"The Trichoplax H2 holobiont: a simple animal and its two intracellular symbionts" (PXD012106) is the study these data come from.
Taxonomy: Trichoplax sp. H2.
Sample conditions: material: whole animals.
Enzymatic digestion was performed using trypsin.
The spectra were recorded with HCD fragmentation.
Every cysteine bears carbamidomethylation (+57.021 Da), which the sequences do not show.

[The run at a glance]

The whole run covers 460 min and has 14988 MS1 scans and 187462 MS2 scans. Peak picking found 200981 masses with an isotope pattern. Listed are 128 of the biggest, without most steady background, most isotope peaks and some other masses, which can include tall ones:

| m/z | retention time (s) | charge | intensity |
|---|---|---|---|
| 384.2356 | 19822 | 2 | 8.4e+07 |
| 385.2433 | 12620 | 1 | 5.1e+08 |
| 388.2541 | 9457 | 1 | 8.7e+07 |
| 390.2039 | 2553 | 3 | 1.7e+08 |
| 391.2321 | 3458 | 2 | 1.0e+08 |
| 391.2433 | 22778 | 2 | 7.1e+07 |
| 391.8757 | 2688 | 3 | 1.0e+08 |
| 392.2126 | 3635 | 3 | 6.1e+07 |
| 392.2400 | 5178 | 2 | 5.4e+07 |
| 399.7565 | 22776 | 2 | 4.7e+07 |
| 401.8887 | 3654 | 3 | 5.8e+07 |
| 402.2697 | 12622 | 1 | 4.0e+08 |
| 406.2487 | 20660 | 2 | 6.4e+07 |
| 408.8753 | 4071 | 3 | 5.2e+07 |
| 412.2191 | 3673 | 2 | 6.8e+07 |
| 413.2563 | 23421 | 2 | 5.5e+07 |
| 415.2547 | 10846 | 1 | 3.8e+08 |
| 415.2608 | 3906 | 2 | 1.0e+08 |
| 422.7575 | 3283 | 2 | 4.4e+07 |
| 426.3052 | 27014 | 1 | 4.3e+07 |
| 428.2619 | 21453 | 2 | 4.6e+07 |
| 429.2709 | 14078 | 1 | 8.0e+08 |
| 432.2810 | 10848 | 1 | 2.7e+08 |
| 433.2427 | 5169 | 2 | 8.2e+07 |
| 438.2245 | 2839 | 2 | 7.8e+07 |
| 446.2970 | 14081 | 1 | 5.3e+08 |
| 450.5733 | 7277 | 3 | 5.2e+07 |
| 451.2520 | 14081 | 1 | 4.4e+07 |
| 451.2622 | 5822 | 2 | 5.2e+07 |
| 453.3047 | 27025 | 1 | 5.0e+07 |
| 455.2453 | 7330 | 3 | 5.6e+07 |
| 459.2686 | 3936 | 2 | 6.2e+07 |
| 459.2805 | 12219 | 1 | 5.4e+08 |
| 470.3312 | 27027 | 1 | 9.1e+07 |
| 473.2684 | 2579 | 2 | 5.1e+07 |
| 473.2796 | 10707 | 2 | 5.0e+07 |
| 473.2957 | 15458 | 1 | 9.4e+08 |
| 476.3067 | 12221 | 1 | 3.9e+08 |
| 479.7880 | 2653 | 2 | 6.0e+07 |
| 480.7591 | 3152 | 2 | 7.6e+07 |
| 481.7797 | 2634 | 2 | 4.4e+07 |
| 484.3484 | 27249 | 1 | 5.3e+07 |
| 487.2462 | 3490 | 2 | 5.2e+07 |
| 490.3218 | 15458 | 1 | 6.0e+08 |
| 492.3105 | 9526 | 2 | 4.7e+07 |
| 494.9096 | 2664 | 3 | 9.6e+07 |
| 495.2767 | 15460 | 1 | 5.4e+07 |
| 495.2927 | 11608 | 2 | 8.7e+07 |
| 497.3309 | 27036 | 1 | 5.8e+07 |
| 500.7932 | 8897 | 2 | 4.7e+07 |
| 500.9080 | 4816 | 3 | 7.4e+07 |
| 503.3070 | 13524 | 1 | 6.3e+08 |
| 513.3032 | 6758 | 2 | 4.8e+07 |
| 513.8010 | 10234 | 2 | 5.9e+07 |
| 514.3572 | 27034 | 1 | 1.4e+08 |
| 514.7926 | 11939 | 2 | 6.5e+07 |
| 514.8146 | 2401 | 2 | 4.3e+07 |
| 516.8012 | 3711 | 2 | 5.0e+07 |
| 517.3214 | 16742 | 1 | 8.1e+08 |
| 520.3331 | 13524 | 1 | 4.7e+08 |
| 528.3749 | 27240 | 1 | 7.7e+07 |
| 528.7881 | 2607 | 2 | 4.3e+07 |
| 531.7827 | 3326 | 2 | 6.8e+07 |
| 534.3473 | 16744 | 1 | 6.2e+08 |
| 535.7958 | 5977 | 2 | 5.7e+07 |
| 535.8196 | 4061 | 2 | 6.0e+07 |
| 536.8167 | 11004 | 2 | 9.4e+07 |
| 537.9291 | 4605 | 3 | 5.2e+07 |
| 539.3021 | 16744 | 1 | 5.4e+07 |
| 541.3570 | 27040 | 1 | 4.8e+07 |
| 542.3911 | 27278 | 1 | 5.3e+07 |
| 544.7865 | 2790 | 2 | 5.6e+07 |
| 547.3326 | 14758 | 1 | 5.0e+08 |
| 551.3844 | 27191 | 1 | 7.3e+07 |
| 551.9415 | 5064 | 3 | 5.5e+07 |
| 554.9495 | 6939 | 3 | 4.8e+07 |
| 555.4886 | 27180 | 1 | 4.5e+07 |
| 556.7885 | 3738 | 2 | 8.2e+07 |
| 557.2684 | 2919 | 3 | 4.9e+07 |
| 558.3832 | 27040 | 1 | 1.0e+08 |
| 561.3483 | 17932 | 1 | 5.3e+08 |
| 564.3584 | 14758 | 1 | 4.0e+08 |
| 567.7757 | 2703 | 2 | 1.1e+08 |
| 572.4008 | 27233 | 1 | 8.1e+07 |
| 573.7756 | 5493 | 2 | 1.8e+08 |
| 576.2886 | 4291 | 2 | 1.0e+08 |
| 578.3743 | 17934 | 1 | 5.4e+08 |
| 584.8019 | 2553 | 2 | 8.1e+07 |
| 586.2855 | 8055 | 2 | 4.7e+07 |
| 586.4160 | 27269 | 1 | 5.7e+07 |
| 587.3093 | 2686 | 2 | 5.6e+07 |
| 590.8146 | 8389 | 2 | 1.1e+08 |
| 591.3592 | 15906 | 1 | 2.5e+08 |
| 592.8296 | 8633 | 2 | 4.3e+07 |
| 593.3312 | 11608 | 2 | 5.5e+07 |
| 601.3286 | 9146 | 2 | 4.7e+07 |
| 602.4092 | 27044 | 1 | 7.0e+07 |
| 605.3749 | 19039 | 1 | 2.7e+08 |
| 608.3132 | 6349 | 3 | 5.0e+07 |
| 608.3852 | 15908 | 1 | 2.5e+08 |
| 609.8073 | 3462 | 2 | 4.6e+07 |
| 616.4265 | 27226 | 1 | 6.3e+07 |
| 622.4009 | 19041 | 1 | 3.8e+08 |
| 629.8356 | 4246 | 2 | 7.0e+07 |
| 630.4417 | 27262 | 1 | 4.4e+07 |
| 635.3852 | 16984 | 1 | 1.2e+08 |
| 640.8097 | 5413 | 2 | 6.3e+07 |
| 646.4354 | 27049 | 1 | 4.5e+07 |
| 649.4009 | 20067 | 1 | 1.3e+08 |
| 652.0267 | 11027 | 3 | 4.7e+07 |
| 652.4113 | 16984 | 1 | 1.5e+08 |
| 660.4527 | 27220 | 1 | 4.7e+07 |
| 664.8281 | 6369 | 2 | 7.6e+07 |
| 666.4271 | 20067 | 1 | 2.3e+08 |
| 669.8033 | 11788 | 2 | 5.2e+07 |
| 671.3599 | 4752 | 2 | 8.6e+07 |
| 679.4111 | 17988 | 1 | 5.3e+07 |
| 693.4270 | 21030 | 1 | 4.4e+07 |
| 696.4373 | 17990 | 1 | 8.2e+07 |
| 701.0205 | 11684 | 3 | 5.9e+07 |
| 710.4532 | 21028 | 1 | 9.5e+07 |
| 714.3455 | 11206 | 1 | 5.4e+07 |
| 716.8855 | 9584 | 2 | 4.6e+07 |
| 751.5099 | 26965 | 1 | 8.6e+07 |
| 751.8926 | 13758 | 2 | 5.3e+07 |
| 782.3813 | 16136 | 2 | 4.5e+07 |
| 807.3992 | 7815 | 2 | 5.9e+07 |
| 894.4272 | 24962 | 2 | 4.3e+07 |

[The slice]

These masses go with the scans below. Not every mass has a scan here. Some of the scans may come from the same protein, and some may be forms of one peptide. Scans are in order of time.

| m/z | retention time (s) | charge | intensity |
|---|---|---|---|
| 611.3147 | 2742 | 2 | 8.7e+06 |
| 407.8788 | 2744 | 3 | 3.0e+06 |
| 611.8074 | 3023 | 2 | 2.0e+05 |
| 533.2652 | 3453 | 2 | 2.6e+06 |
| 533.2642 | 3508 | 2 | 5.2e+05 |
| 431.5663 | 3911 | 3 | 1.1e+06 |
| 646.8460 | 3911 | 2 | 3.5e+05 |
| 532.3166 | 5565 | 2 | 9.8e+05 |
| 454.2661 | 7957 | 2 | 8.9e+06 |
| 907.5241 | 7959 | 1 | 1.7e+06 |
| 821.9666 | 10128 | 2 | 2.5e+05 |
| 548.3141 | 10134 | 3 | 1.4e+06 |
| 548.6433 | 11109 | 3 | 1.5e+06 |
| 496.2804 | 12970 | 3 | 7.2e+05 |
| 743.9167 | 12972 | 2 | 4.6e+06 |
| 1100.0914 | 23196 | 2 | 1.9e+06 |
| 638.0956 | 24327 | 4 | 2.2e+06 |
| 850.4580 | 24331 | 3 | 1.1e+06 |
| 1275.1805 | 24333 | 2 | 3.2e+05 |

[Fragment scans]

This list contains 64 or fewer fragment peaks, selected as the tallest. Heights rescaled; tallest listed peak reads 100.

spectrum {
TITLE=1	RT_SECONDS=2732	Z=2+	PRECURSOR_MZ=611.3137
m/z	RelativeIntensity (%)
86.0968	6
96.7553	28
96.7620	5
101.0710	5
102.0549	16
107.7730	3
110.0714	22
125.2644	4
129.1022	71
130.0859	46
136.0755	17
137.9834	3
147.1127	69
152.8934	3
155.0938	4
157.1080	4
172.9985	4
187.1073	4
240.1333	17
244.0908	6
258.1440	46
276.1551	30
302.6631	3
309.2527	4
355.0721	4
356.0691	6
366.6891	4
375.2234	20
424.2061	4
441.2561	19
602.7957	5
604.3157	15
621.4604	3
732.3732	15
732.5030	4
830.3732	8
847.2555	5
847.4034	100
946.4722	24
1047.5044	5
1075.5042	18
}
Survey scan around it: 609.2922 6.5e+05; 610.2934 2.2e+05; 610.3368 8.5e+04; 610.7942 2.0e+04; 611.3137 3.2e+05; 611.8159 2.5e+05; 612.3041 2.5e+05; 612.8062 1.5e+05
Candidate: RVNAYQDVEK, 99%
Source protein: Large ribosomal subunit protein uL4 C-terminal domain-containing protein (TRIADDRAFT_63312, B3RZ62, Trichoplax adhaerens)
Annotated peaks: 147.1127 y1, 276.1551 y2, 375.2234 y3, 441.2561 b4, 604.3157 b5, 302.6631 b5 2+, 732.3732 b6, 366.6891 b6 2+, 847.4034 b7, 424.2061 b7 2+, 946.4722 b8, 129.1022 y1-H2O, 130.0859 y1-NH3, 258.1440 y2-H2O, 1047.5044 y9-H2O, 830.3732 b7-NH3, 602.7957 parent-NH3 2+, 244.0908 int. QD, 101.0710 imm. Q, 102.0549 imm. E, 136.0755 imm. Y

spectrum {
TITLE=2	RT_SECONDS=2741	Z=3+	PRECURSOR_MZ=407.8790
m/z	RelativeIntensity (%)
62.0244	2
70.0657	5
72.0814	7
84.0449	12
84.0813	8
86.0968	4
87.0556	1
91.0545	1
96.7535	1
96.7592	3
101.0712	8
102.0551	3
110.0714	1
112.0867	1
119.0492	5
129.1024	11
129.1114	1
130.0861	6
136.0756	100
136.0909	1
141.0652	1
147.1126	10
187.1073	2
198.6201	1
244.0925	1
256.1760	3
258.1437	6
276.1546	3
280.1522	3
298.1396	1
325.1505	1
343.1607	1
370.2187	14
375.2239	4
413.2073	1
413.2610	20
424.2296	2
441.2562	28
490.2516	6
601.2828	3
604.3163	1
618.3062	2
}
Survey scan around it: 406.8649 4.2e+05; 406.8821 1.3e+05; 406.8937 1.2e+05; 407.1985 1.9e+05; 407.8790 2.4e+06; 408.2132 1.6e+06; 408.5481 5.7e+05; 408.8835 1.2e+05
The same neutral mass as scan 1, at another charge and at about the same time. The peaks in common include that scan's b4, b5, y1, y2 and y3.
Candidate: RVNAYQDVEK, 99%
Source protein: Large ribosomal subunit protein uL4 C-terminal domain-containing protein (TRIADDRAFT_63312, B3RZ62, Trichoplax adhaerens)
Annotated peaks: 147.1126 y1, 276.1546 y2, 375.2239 y3, 490.2516 y4, 618.3062 y5, 256.1760 b2, 370.2187 b3, 441.2562 b4, 604.3163 b5, 129.1024 y1-H2O, 130.0861 y1-NH3, 258.1437 y2-H2O, 601.2828 y5-NH3, 424.2296 b4-NH3, 129.1114 a1, 413.2610 a4, 244.0925 int. QD, 343.1607 int. QDV, 72.0814 imm. V, 84.0449 imm. E-H2O, 84.0813 imm. K-NH3, 87.0556 imm. N, 101.0712 imm. Q, 102.0551 imm. E, 112.0867 imm. R-NH3, 136.0756 imm. Y

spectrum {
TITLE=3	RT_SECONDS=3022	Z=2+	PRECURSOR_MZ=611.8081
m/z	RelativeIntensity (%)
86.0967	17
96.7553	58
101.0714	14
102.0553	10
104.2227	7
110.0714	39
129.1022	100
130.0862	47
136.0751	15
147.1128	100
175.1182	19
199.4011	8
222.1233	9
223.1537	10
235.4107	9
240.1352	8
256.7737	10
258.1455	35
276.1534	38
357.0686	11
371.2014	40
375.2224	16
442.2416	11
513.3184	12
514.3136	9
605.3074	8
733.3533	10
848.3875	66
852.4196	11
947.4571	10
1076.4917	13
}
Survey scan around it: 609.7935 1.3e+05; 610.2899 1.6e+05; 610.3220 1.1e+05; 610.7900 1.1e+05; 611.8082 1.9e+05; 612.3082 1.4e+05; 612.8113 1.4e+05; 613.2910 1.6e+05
Compared with scan 2, this peptide measures about 0.99 Da heavier. Shared peaks include that scan's y1, y2 and y3. Moved by the same mass: scan 2's b3 to 371.2014, b4 to 442.2416, b5 to 605.3074.
Candidate: RVN(+0.98)AYQDVEK, 98%
Source protein: Large ribosomal subunit protein uL4 C-terminal domain-containing protein (TRIADDRAFT_63312, B3RZ62, Trichoplax adhaerens)
Annotated peaks: 147.1128 y1, 276.1534 y2, 375.2224 y3, 852.4196 y7, 371.2014 b3, 442.2416 b4, 605.3074 b5, 733.3533 b6, 848.3875 b7, 947.4571 b8, 1076.4917 b9, 129.1022 y1-H2O, 130.0862 y1-NH3, 258.1455 y2-H2O, 101.0714 imm. Q, 102.0553 imm. E, 136.0751 imm. Y

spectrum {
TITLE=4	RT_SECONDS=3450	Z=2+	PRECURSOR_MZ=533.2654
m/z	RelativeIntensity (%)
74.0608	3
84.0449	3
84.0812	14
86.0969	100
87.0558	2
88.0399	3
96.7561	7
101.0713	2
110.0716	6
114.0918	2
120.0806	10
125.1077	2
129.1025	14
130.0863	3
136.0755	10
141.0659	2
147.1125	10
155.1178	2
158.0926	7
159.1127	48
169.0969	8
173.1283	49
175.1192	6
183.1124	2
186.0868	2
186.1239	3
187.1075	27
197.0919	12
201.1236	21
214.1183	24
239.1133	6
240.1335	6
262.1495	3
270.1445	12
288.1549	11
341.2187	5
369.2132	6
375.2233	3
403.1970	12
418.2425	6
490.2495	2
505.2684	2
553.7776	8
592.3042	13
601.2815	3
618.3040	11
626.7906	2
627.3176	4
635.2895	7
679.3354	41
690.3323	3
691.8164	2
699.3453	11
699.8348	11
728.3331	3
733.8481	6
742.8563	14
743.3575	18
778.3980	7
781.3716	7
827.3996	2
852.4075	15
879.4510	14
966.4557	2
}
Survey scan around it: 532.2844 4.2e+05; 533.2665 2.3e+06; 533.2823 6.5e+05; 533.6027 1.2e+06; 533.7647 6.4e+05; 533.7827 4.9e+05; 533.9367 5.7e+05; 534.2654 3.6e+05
Against scan 2, this peptide measures about 156.10 Da lighter. Shared peaks include scan 2's y1, y3, y4 and y5. Shifted by that mass: that scan's b3 to 214.1183 (b2 here).
Candidate: VNAYQDVEK, 99%
Source protein: Large ribosomal subunit protein uL4 C-terminal domain-containing protein (TRIADDRAFT_63312, B3RZ62, Trichoplax adhaerens)
Annotated peaks: 147.1125 y1, 375.2233 y3, 490.2495 y4, 618.3040 y5, 781.3716 y6, 852.4075 y7, 966.4557 y8, 214.1183 b2, 129.1025 y1-H2O, 130.0863 y1-NH3, 601.2815 y5-NH3, 197.0919 b2-NH3, 186.1239 a2, 84.0449 imm. E-H2O, 84.0812 imm. K-NH3, 87.0558 imm. N, 88.0399 imm. D, 101.0713 imm. Q, 136.0755 imm. Y
Looks chimeric with: SVTVSSSGVSR, charge 2, m/z 533.28; its peaks: 175.1192 y1, 187.1075 b2, 262.1495 y2, 288.1549 b3, 418.2425 y4, 505.2684 y5, 592.3042 y6, 679.3354 y7, 879.4510 y9

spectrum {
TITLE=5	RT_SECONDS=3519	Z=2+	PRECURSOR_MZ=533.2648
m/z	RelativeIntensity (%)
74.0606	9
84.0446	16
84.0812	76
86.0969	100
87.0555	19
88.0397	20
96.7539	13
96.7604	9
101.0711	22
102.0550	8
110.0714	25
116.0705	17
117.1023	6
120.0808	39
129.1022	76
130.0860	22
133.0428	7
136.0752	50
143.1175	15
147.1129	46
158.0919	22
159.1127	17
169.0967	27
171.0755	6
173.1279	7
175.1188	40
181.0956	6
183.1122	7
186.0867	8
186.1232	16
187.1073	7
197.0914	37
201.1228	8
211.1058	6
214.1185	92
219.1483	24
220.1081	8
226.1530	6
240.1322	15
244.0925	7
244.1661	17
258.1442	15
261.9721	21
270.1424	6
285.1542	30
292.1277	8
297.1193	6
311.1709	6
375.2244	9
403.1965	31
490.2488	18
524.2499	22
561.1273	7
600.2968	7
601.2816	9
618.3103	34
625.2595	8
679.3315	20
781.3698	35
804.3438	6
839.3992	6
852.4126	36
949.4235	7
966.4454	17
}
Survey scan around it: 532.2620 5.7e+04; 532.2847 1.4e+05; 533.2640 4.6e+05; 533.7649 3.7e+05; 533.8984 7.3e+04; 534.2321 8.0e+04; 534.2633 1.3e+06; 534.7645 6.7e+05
Same precursor as scan 4. The peaks in common include scan 4's b2, y1, y3, y4, y5, y6, y7 and y8.
Candidate: VNAYQDVEK, 99%
Source protein: Large ribosomal subunit protein uL4 C-terminal domain-containing protein (TRIADDRAFT_63312, B3RZ62, Trichoplax adhaerens)
Annotated peaks: 147.1129 y1, 375.2244 y3, 490.2488 y4, 618.3103 y5, 781.3698 y6, 852.4126 y7, 966.4454 y8, 214.1185 b2, 285.1542 b3, 129.1022 y1-H2O, 130.0860 y1-NH3, 258.1442 y2-H2O, 600.2968 y5-H2O, 601.2816 y5-NH3, 949.4235 y8-NH3, 197.0914 b2-NH3, 186.1232 a2, 524.2499 parent-H2O 2+, 84.0446 imm. E-H2O, 84.0812 imm. K-NH3, 87.0555 imm. N, 88.0397 imm. D, 101.0711 imm. Q, 102.0550 imm. E, 136.0752 imm. Y

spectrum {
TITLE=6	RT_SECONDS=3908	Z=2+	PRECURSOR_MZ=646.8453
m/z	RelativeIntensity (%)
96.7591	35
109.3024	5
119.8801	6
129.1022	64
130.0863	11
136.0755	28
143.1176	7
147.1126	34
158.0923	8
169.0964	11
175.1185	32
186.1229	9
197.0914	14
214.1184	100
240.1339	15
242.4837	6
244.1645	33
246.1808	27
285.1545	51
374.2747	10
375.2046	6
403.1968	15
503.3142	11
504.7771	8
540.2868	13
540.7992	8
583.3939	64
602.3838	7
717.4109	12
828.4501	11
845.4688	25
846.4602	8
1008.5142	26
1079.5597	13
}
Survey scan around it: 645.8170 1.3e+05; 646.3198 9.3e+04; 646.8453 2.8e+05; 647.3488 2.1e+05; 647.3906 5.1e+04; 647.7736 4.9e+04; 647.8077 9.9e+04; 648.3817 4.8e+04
Compared with scan 4, the neutral mass is about 227.16 Da heavier. Recurring here: that scan's b2 and y1. Shifted by that mass: that scan's y3 to 602.3838 (y5 here), y4 to 717.4109 (y6 here), y5 to 845.4688 (y7 here), y7 to 1079.5597 (y9 here).
Candidate: VNAYQDVEKVK, 99%
Source protein: Large ribosomal subunit protein uL4 C-terminal domain-containing protein (TRIADDRAFT_63312, B3RZ62, Trichoplax adhaerens)
Annotated peaks: 147.1126 y1, 246.1808 y2, 374.2747 y3, 503.3142 y4, 602.3838 y5, 717.4109 y6, 845.4688 y7, 504.7771 y8 2+, 1079.5597 y9, 540.2868 y9 2+, 214.1184 b2, 285.1545 b3, 129.1022 y1-H2O, 130.0863 y1-NH3, 828.4501 y7-NH3, 197.0914 b2-NH3, 186.1229 a2, 136.0755 imm. Y

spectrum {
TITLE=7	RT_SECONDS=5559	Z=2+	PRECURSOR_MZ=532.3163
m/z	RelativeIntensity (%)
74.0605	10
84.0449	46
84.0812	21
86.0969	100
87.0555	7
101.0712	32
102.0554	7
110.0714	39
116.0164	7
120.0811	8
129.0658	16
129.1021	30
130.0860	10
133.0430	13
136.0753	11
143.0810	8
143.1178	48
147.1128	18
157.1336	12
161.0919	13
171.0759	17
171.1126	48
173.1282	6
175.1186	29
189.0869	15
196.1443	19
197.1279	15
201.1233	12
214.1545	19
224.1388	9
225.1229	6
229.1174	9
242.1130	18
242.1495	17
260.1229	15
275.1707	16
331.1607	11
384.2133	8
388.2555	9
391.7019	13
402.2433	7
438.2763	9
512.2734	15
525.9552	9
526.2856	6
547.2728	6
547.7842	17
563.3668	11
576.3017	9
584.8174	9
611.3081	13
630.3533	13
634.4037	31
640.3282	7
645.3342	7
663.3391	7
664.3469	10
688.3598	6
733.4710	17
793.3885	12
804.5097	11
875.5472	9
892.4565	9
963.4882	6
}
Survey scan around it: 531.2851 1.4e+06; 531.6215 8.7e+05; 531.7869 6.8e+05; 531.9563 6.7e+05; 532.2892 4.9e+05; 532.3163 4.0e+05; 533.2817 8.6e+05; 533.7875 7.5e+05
Candidate: TSAAVAFLKR, 99%
Source protein: Large ribosomal subunit protein uL4 C-terminal domain-containing protein (TRIADDRAFT_63312, B3RZ62, Trichoplax adhaerens)
Annotated peaks: 175.1186 y1, 563.3668 y4, 634.4037 y5, 733.4710 y6, 804.5097 y7, 875.5472 y8, 438.2763 y8 2+, 189.0869 b2, 260.1229 b3, 331.1607 b4, 171.0759 b2-H2O, 242.1130 b3-H2O, 74.0605 a1, 161.0919 a2, 242.1495 int. AAV, 84.0812 imm. K-NH3, 86.0969 imm. L/I, 120.0811 imm. F

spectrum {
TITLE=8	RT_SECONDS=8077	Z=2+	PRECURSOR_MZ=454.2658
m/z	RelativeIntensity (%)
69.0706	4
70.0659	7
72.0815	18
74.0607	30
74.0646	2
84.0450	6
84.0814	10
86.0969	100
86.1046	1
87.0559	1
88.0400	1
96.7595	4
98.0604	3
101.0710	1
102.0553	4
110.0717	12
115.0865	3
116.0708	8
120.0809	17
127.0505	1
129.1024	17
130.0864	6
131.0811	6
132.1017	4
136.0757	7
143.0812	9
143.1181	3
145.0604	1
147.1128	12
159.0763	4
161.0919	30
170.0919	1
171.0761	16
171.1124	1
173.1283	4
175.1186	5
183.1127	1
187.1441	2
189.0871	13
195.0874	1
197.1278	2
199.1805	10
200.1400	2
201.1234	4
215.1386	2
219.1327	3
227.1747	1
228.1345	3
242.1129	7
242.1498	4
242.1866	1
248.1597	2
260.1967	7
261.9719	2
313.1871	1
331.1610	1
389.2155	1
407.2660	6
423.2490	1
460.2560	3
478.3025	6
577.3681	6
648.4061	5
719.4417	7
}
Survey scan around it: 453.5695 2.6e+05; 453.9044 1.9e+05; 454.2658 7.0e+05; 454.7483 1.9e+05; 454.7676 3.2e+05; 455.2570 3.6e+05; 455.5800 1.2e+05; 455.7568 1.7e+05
Relative to scan 7, this peptide measures about 156.10 Da lighter. Shared peaks include scan 7's b2 and b4. Moved by the same mass: that scan's y4 to 407.2660 (y3 here), y5 to 478.3025 (y4 here), y6 to 577.3681 (y5 here), y7 to 648.4061 (y6 here), y8 to 719.4417 (y7 here).
Candidate: TSAAVAFLK, 99%
Source protein: Large ribosomal subunit protein uL4 C-terminal domain-containing protein (TRIADDRAFT_63312, B3RZ62, Trichoplax adhaerens)
Annotated peaks: 147.1128 y1, 260.1967 y2, 407.2660 y3, 478.3025 y4, 577.3681 y5, 648.4061 y6, 719.4417 y7, 189.0871 b2, 331.1610 b4, 129.1024 y1-H2O, 130.0864 y1-NH3, 242.1866 y2-H2O, 171.0761 b2-H2O, 242.1129 b3-H2O, 74.0607 a1, 161.0919 a2, 115.0865 int. AA-CO, 131.0811 int. SA-CO, 143.0812 int. AA, 143.1181 int. AV-CO, 159.0763 int. SA, 171.1124 int. AV, 242.1498 int. AAV, 313.1871 int. AAVA, 389.2155 int. AVAF, 72.0815 imm. V, 84.0814 imm. K-NH3, 86.0969 imm. L/I, 120.0809 imm. F

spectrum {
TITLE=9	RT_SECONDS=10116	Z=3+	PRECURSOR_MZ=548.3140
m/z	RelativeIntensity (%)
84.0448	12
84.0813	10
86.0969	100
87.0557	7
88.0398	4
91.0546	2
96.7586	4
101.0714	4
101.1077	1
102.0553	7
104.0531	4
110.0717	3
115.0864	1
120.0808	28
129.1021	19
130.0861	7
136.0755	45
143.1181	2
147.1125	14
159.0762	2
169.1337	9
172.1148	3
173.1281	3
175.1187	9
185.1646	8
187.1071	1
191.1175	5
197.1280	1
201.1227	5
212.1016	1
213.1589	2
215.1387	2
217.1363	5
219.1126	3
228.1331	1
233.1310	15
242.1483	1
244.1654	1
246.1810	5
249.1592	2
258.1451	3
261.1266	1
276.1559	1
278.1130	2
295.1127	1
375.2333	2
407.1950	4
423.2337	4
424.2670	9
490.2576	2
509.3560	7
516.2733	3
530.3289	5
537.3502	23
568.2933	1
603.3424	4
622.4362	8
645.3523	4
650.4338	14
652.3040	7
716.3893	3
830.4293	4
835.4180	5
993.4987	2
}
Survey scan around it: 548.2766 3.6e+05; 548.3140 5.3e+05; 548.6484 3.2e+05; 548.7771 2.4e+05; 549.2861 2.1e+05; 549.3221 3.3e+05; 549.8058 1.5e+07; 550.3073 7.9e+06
Candidate: RGPLIIYNADNGIVK, 99%
Source protein: Large ribosomal subunit protein uL4 C-terminal domain-containing protein (TRIADDRAFT_63312, B3RZ62, Trichoplax adhaerens)
Annotated peaks: 147.1125 y1, 246.1810 y2, 530.3289 y5, 645.3523 y6, 716.3893 y7, 830.4293 y8, 993.4987 y9, 424.2670 b4, 537.3502 b5, 650.4338 b6, 129.1021 y1-H2O, 130.0861 y1-NH3, 509.3560 a5, 622.4362 a6, 185.1646 int. IV-CO, 213.1589 int. IV, 278.1130 int. YN, 84.0813 imm. K-NH3, 86.0969 imm. L/I, 87.0557 imm. N, 88.0398 imm. D, 101.1077 imm. K, 136.0755 imm. Y

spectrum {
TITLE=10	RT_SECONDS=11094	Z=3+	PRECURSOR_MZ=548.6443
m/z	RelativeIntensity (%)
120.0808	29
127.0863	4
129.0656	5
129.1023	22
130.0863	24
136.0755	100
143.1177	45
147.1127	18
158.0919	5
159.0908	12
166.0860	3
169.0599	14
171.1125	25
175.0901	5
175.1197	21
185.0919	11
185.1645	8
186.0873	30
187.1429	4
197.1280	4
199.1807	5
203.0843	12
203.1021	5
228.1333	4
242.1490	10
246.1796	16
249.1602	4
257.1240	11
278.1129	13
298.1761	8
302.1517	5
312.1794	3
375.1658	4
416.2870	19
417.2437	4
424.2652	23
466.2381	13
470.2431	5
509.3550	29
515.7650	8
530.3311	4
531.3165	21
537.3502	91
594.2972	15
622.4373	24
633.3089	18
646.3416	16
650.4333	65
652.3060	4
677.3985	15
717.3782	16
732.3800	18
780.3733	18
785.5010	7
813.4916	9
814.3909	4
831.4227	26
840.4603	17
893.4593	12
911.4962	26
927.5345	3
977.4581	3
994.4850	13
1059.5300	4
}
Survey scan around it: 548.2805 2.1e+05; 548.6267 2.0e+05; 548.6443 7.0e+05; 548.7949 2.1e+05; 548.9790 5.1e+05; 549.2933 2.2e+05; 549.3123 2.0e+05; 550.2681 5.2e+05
Relative to scan 9, this peptide measures about 0.99 Da heavier. Recurring here: that scan's b4, b5, b6, y1 and y2. Shifted by that mass: that scan's y5 to 531.3165, y6 to 646.3416, y7 to 717.3782, y8 to 831.4227, y9 to 994.4850.
Candidate: RGPLIIYNADN(+0.98)GIVK, 98%
Source protein: Large ribosomal subunit protein uL4 C-terminal domain-containing protein (TRIADDRAFT_63312, B3RZ62, Trichoplax adhaerens)
Annotated peaks: 147.1127 y1, 246.1796 y2, 416.2870 y4, 531.3165 y5, 646.3416 y6, 717.3782 y7, 831.4227 y8, 994.4850 y9, 424.2652 b4, 537.3502 b5, 650.4333 b6, 813.4916 b7, 927.5345 b8, 129.1023 y1-H2O, 130.0863 y1-NH3, 814.3909 y8-NH3, 977.4581 y9-NH3, 509.3550 a5, 622.4373 a6, 785.5010 a7, 143.1177 int. GI-CO, 158.0919 int. NA-CO, 171.1125 int. GI, 186.0873 int. NA, 278.1129 int. YN, 136.0755 imm. Y

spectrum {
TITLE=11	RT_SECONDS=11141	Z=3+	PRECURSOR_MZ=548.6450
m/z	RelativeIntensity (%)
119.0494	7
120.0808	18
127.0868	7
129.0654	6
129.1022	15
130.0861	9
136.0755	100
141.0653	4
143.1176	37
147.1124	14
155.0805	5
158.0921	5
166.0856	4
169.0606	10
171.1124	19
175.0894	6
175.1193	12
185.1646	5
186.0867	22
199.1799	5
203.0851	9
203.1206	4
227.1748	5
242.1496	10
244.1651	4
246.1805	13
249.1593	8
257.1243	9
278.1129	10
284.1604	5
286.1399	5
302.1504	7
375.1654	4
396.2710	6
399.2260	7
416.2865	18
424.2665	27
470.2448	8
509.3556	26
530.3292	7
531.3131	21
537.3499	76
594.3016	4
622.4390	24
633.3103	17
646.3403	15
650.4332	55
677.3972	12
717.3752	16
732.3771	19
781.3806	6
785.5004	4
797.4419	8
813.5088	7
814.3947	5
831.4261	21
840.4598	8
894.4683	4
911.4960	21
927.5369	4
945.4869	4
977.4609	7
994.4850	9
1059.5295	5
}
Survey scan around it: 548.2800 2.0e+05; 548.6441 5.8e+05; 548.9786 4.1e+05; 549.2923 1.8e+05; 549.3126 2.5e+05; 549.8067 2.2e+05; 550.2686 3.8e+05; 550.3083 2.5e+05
Same precursor as scan 10. Recurring here: scan 10's y1, y2, y4, y5, y6, y7, y8 and y9.
Candidate: RGPLIIYNADN(+0.98)GIVK, 90%
Source protein: Large ribosomal subunit protein uL4 C-terminal domain-containing protein (TRIADDRAFT_63312, B3RZ62, Trichoplax adhaerens)
Annotated peaks: 147.1124 y1, 246.1805 y2, 416.2865 y4, 531.3131 y5, 646.3403 y6, 717.3752 y7, 831.4261 y8, 994.4850 y9, 424.2665 b4, 537.3499 b5, 650.4332 b6, 927.5369 b8, 129.1022 y1-H2O, 130.0861 y1-NH3, 814.3947 y8-NH3, 977.4609 y9-NH3, 396.2710 a4, 509.3556 a5, 622.4390 a6, 127.0868 int. GP-CO, 143.1176 int. GI-CO, 155.0805 int. GP, 158.0921 int. NA-CO, 171.1124 int. GI, 186.0867 int. NA, 199.1799 int. LI-CO, 227.1748 int. LI, 278.1129 int. YN, 286.1399 int. N(+0.98)GI, 136.0755 imm. Y

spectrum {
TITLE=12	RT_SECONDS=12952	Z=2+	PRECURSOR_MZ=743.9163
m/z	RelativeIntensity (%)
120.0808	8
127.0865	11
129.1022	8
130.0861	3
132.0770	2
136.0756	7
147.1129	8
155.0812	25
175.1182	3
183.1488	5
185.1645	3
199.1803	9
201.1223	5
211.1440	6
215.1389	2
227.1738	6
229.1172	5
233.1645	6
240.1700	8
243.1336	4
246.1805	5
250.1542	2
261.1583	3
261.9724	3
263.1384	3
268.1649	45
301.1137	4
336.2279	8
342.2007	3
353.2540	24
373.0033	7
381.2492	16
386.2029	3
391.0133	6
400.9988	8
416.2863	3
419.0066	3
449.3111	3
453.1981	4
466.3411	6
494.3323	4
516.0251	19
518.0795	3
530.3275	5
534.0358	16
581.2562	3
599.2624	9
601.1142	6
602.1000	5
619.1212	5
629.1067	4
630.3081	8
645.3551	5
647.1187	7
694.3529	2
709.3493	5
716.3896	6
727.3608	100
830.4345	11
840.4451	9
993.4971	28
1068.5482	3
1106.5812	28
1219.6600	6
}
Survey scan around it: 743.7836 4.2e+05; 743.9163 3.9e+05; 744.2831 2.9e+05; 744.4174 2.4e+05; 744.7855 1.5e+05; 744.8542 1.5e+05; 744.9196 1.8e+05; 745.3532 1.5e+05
Against scan 9, the neutral mass is about 156.10 Da lighter. Shared peaks include that scan's y1, y2, y5, y6, y7, y8 and y9. Shifted by that mass: scan 9's b4 to 268.1649 (b3 here), b5 to 381.2492 (b4 here), b6 to 494.3323 (b5 here).
Candidate: GPLIIYNADNGIVK, 99%
Source protein: Large ribosomal subunit protein uL4 C-terminal domain-containing protein (TRIADDRAFT_63312, B3RZ62, Trichoplax adhaerens)
Annotated peaks: 147.1129 y1, 246.1805 y2, 416.2863 y4, 530.3275 y5, 645.3551 y6, 716.3896 y7, 830.4345 y8, 993.4971 y9, 1106.5812 y10, 1219.6600 y11, 155.0812 b2, 268.1649 b3, 381.2492 b4, 494.3323 b5, 129.1022 y1-H2O, 130.0861 y1-NH3, 250.1542 b3-H2O, 127.0865 a2, 240.1700 a3, 353.2540 a4, 466.3411 a5, 301.1137 int. NAD, 136.0756 imm. Y

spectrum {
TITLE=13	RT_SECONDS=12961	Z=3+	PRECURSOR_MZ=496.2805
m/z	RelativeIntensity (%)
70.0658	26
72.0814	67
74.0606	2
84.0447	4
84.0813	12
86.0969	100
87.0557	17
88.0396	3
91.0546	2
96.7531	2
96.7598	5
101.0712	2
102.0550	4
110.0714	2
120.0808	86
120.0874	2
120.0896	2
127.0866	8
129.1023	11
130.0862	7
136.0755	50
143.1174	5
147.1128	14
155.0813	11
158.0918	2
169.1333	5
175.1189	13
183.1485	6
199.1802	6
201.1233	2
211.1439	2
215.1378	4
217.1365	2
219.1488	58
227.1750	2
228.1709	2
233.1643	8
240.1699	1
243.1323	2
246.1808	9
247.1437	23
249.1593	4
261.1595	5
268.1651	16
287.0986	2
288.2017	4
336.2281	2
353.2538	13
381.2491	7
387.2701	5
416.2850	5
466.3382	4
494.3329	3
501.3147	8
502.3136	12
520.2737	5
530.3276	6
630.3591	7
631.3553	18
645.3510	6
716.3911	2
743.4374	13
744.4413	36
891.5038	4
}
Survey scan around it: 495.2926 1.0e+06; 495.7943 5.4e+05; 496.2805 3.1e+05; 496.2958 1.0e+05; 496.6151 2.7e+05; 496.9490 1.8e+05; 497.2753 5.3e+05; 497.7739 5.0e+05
The same neutral mass as scan 12, at another charge and at about the same time. Shared peaks include that scan's b4, b5, y1, y2, y4, y5, y6 and y7.
Candidate: GPLIIYNADNGIVK, 99%
Source protein: Large ribosomal subunit protein uL4 C-terminal domain-containing protein (TRIADDRAFT_63312, B3RZ62, Trichoplax adhaerens)
Annotated peaks: 147.1128 y1, 74.0606 y1 2+, 246.1808 y2, 416.2850 y4, 530.3276 y5, 645.3510 y6, 716.3911 y7, 155.0813 b2, 268.1651 b3, 381.2491 b4, 494.3329 b5, 129.1023 y1-H2O, 130.0862 y1-NH3, 228.1709 y2-H2O, 127.0866 a2, 240.1699 a3, 353.2538 a4, 466.3382 a5, 183.1485 int. PL-CO, 199.1802 int. LI-CO, 211.1439 int. PL, 227.1750 int. LI, 287.0986 int. DNG, 70.0658 imm. P, 72.0814 imm. V, 84.0813 imm. K-NH3, 86.0969 imm. L/I, 87.0557 imm. N, 88.0396 imm. D, 136.0755 imm. Y
Looks chimeric with: VFLENVIR, charge 2, m/z 495.29; its peaks: 175.1189 y1, 247.1437 b2, 288.2017 y2, 387.2701 y3, 501.3147 y4, 630.3591 y5, 743.4374 y6

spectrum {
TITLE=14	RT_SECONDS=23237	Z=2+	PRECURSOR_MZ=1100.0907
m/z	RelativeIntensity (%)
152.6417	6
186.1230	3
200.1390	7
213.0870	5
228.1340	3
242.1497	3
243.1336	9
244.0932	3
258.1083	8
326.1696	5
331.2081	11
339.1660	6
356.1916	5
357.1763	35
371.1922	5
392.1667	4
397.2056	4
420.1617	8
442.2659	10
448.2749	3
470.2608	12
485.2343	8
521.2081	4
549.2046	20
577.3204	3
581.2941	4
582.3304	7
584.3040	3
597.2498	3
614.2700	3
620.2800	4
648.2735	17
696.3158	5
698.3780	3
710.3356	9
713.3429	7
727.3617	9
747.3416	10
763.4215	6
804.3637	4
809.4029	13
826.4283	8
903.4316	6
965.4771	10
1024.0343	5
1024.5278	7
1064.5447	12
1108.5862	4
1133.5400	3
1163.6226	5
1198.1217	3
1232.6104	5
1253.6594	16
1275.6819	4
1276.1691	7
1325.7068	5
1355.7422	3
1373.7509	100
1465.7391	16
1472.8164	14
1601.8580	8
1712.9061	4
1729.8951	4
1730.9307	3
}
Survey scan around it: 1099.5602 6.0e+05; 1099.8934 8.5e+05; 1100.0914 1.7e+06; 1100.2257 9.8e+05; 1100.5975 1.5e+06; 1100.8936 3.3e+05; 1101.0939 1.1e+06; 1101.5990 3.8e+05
Candidate: IENIQEVPLVVSDSVESITK, 99%
Source protein: Large ribosomal subunit protein uL4 C-terminal domain-containing protein (TRIADDRAFT_63312, B3RZ62, Trichoplax adhaerens)
Annotated peaks: 448.2749 y4, 577.3204 y5, 763.4215 y7, 965.4771 y9, 1064.5447 y10, 1163.6226 y11, 1373.7509 y13, 1472.8164 y14, 1601.8580 y15, 243.1336 b2, 357.1763 b3, 470.2608 b4, 727.3617 b6, 826.4283 b7, 1355.7422 y13-H2O, 1712.9061 y16-NH3, 339.1660 b3-H2O, 581.2941 b5-NH3, 710.3356 b6-NH3, 809.4029 b7-NH3, 442.2659 a4, 200.1390 int. NI-CO, 228.1340 int. NI, 242.1497 int. IQ, 244.0932 int. EN, 258.1083 int. QE, 326.1696 int. EVP, 356.1916 int. NIQ, 371.1922 int. IQE, 485.2343 int. ENIQ

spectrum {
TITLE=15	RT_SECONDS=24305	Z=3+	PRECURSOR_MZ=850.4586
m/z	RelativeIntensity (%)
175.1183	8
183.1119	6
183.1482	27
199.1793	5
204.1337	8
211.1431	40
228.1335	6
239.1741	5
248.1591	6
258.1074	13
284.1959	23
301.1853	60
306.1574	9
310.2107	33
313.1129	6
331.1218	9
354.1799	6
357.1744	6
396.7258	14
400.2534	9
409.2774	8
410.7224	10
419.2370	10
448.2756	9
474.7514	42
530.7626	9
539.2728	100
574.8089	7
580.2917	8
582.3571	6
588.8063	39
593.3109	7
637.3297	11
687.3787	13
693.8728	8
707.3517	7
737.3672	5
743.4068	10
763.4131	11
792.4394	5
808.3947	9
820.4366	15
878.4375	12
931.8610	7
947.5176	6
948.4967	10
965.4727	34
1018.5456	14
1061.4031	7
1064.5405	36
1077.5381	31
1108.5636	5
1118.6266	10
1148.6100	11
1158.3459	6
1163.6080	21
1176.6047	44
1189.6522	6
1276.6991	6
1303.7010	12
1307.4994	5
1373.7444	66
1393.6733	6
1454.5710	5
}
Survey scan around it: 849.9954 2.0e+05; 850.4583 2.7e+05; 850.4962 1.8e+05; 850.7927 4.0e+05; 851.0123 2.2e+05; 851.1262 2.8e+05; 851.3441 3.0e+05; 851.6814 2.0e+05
Relative to scan 14, this peptide measures about 350.19 Da heavier. Recurring here: that scan's y4, y7, y9, y10, y11 and y13. Moved by the same mass: scan 14's b2 to 593.3109 (b5 here), b3 to 707.3517 (b6 here), b4 to 820.4366 (b7 here), b6 to 1077.5381 (b9 here), b7 to 1176.6047 (b10 here).
Candidate: GHRIENIQEVPLVVSDSVESITK, 99%
Source protein: Large ribosomal subunit protein uL4 C-terminal domain-containing protein (TRIADDRAFT_63312, B3RZ62, Trichoplax adhaerens)
Annotated peaks: 248.1591 y2, 448.2756 y4, 763.4131 y7, 878.4375 y8, 965.4727 y9, 1064.5405 y10, 1163.6080 y11, 1276.6991 y12, 1373.7444 y13, 687.3787 y13 2+, 593.3109 b5, 707.3517 b6, 354.1799 b6 2+, 820.4366 b7, 410.7224 b7 2+, 948.4967 b8, 474.7514 b8 2+, 1077.5381 b9, 539.2728 b9 2+, 1176.6047 b10, 588.8063 b10 2+, 637.3297 b11 2+, 693.8728 b12 2+, 743.4068 b13 2+, 530.7626 b9-NH3 2+, 580.2917 b10-NH3 2+, 792.4394 a7, 1148.6100 a10, 183.1482 int. PL-CO, 211.1431 int. PL, 228.1335 int. NI, 258.1074 int. QE, 310.2107 int. VPL, 357.1744 int. IEN, 409.2774 int. VPLV

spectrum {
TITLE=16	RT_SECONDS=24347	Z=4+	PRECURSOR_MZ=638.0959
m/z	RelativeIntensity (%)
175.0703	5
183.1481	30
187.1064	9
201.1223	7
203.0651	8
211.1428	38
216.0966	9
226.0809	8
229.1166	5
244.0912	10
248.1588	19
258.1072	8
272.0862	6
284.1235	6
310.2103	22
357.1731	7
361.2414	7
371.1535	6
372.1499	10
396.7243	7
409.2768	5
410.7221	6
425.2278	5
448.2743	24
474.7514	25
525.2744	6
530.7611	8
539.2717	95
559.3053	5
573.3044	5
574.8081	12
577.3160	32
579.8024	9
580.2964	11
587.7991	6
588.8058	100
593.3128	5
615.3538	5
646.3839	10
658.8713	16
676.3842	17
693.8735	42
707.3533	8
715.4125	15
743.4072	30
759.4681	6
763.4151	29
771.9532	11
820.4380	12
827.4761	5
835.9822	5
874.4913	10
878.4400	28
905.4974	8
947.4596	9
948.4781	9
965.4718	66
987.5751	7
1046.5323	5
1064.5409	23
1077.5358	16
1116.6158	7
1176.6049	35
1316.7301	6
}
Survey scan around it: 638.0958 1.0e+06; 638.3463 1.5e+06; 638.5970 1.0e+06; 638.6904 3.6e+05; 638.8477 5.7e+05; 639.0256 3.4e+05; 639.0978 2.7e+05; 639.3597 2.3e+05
Same neutral mass as scan 15, in a different charge state. The peaks in common include that scan's b12 2+, b13 2+, y2, y4, y7, y8, y9 and y10.
Candidate: GHRIENIQEVPLVVSDSVESITK, 99%
Source protein: Large ribosomal subunit protein uL4 C-terminal domain-containing protein (TRIADDRAFT_63312, B3RZ62, Trichoplax adhaerens)
Annotated peaks: 248.1588 y2, 361.2414 y3, 448.2743 y4, 577.3160 y5, 676.3842 y6, 763.4151 y7, 878.4400 y8, 965.4718 y9, 1064.5409 y10, 593.3128 b5, 707.3533 b6, 820.4380 b7, 410.7221 b7 2+, 474.7514 b8 2+, 1077.5358 b9, 539.2717 b9 2+, 1176.6049 b10, 588.8058 b10 2+, 425.2278 b11 3+, 693.8735 b12 2+, 743.4072 b13 2+, 559.3053 y5-H2O, 947.4596 y9-H2O, 1046.5323 y10-H2O, 573.3044 y11-H2O 2+, 530.7611 b9-NH3 2+, 579.8024 b10-H2O 2+, 580.2964 b10-NH3 2+, 175.0703 int. SD-CO, 183.1481 int. PL-CO, 187.1064 int. VS, 201.1223 int. SI, 203.0651 int. SD, 211.1428 int. PL, 229.1166 int. EV, 258.1072 int. QE, 310.2103 int. VPL, 357.1731 int. IEN, 409.2768 int. VPLV
Looks chimeric with: NEQLLSLELDITELRK, charge 3, m/z 638.69; its peaks: 244.0912 b2, 372.1499 b3, 646.3839 y5, 759.4681 y6, 874.4913 y7, 987.5751 y8, 1116.6158 y9, 1316.7301 y11

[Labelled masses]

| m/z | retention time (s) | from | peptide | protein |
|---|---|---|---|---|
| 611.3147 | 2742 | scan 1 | RVNAYQDVEK | Large ribosomal subunit protein uL4 C-terminal domain-containing protein (B3RZ62) |
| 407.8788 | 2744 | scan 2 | RVNAYQDVEK | Large ribosomal subunit protein uL4 C-terminal domain-containing protein (B3RZ62) |
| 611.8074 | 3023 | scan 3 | RVN(+0.98)AYQDVEK | Large ribosomal subunit protein uL4 C-terminal domain-containing protein (B3RZ62) |
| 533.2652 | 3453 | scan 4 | VNAYQDVEK | Large ribosomal subunit protein uL4 C-terminal domain-containing protein (B3RZ62) |
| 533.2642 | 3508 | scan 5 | VNAYQDVEK | Large ribosomal subunit protein uL4 C-terminal domain-containing protein (B3RZ62) |
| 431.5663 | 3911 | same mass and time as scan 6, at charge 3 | VNAYQDVEKVK | Large ribosomal subunit protein uL4 C-terminal domain-containing protein (B3RZ62) |
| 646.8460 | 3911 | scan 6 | VNAYQDVEKVK | Large ribosomal subunit protein uL4 C-terminal domain-containing protein (B3RZ62) |
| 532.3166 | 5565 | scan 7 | TSAAVAFLKR | Large ribosomal subunit protein uL4 C-terminal domain-containing protein (B3RZ62) |
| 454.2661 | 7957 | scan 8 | TSAAVAFLK | Large ribosomal subunit protein uL4 C-terminal domain-containing protein (B3RZ62) |
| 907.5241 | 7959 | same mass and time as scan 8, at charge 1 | TSAAVAFLK | Large ribosomal subunit protein uL4 C-terminal domain-containing protein (B3RZ62) |
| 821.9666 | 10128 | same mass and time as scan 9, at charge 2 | RGPLIIYNADNGIVK | Large ribosomal subunit protein uL4 C-terminal domain-containing protein (B3RZ62) |
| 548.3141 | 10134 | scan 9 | RGPLIIYNADNGIVK | Large ribosomal subunit protein uL4 C-terminal domain-containing protein (B3RZ62) |
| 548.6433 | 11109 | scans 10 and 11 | RGPLIIYNADN(+0.98)GIVK | Large ribosomal subunit protein uL4 C-terminal domain-containing protein (B3RZ62) |
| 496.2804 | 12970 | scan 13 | GPLIIYNADNGIVK | Large ribosomal subunit protein uL4 C-terminal domain-containing protein (B3RZ62) |
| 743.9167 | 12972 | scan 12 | GPLIIYNADNGIVK | Large ribosomal subunit protein uL4 C-terminal domain-containing protein (B3RZ62) |
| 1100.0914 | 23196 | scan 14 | IENIQEVPLVVSDSVESITK | Large ribosomal subunit protein uL4 C-terminal domain-containing protein (B3RZ62) |
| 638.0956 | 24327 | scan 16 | GHRIENIQEVPLVVSDSVESITK | Large ribosomal subunit protein uL4 C-terminal domain-containing protein (B3RZ62) |
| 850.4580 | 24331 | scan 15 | GHRIENIQEVPLVVSDSVESITK | Large ribosomal subunit protein uL4 C-terminal domain-containing protein (B3RZ62) |
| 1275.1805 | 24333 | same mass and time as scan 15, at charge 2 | GHRIENIQEVPLVVSDSVESITK | Large ribosomal subunit protein uL4 C-terminal domain-containing protein (B3RZ62) |

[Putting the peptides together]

- Scans 1, 2, 3, 4, 5, 6, 7, 8, 9, 10, 11, 12, 13, 14, 15 and 16: 9 peptides of Large ribosomal subunit protein uL4 C-terminal domain-containing protein (TRIADDRAFT_63312, B3RZ62, Trichoplax adhaerens). These scans cover residues 118-161 and 182-196 of its 349 residues.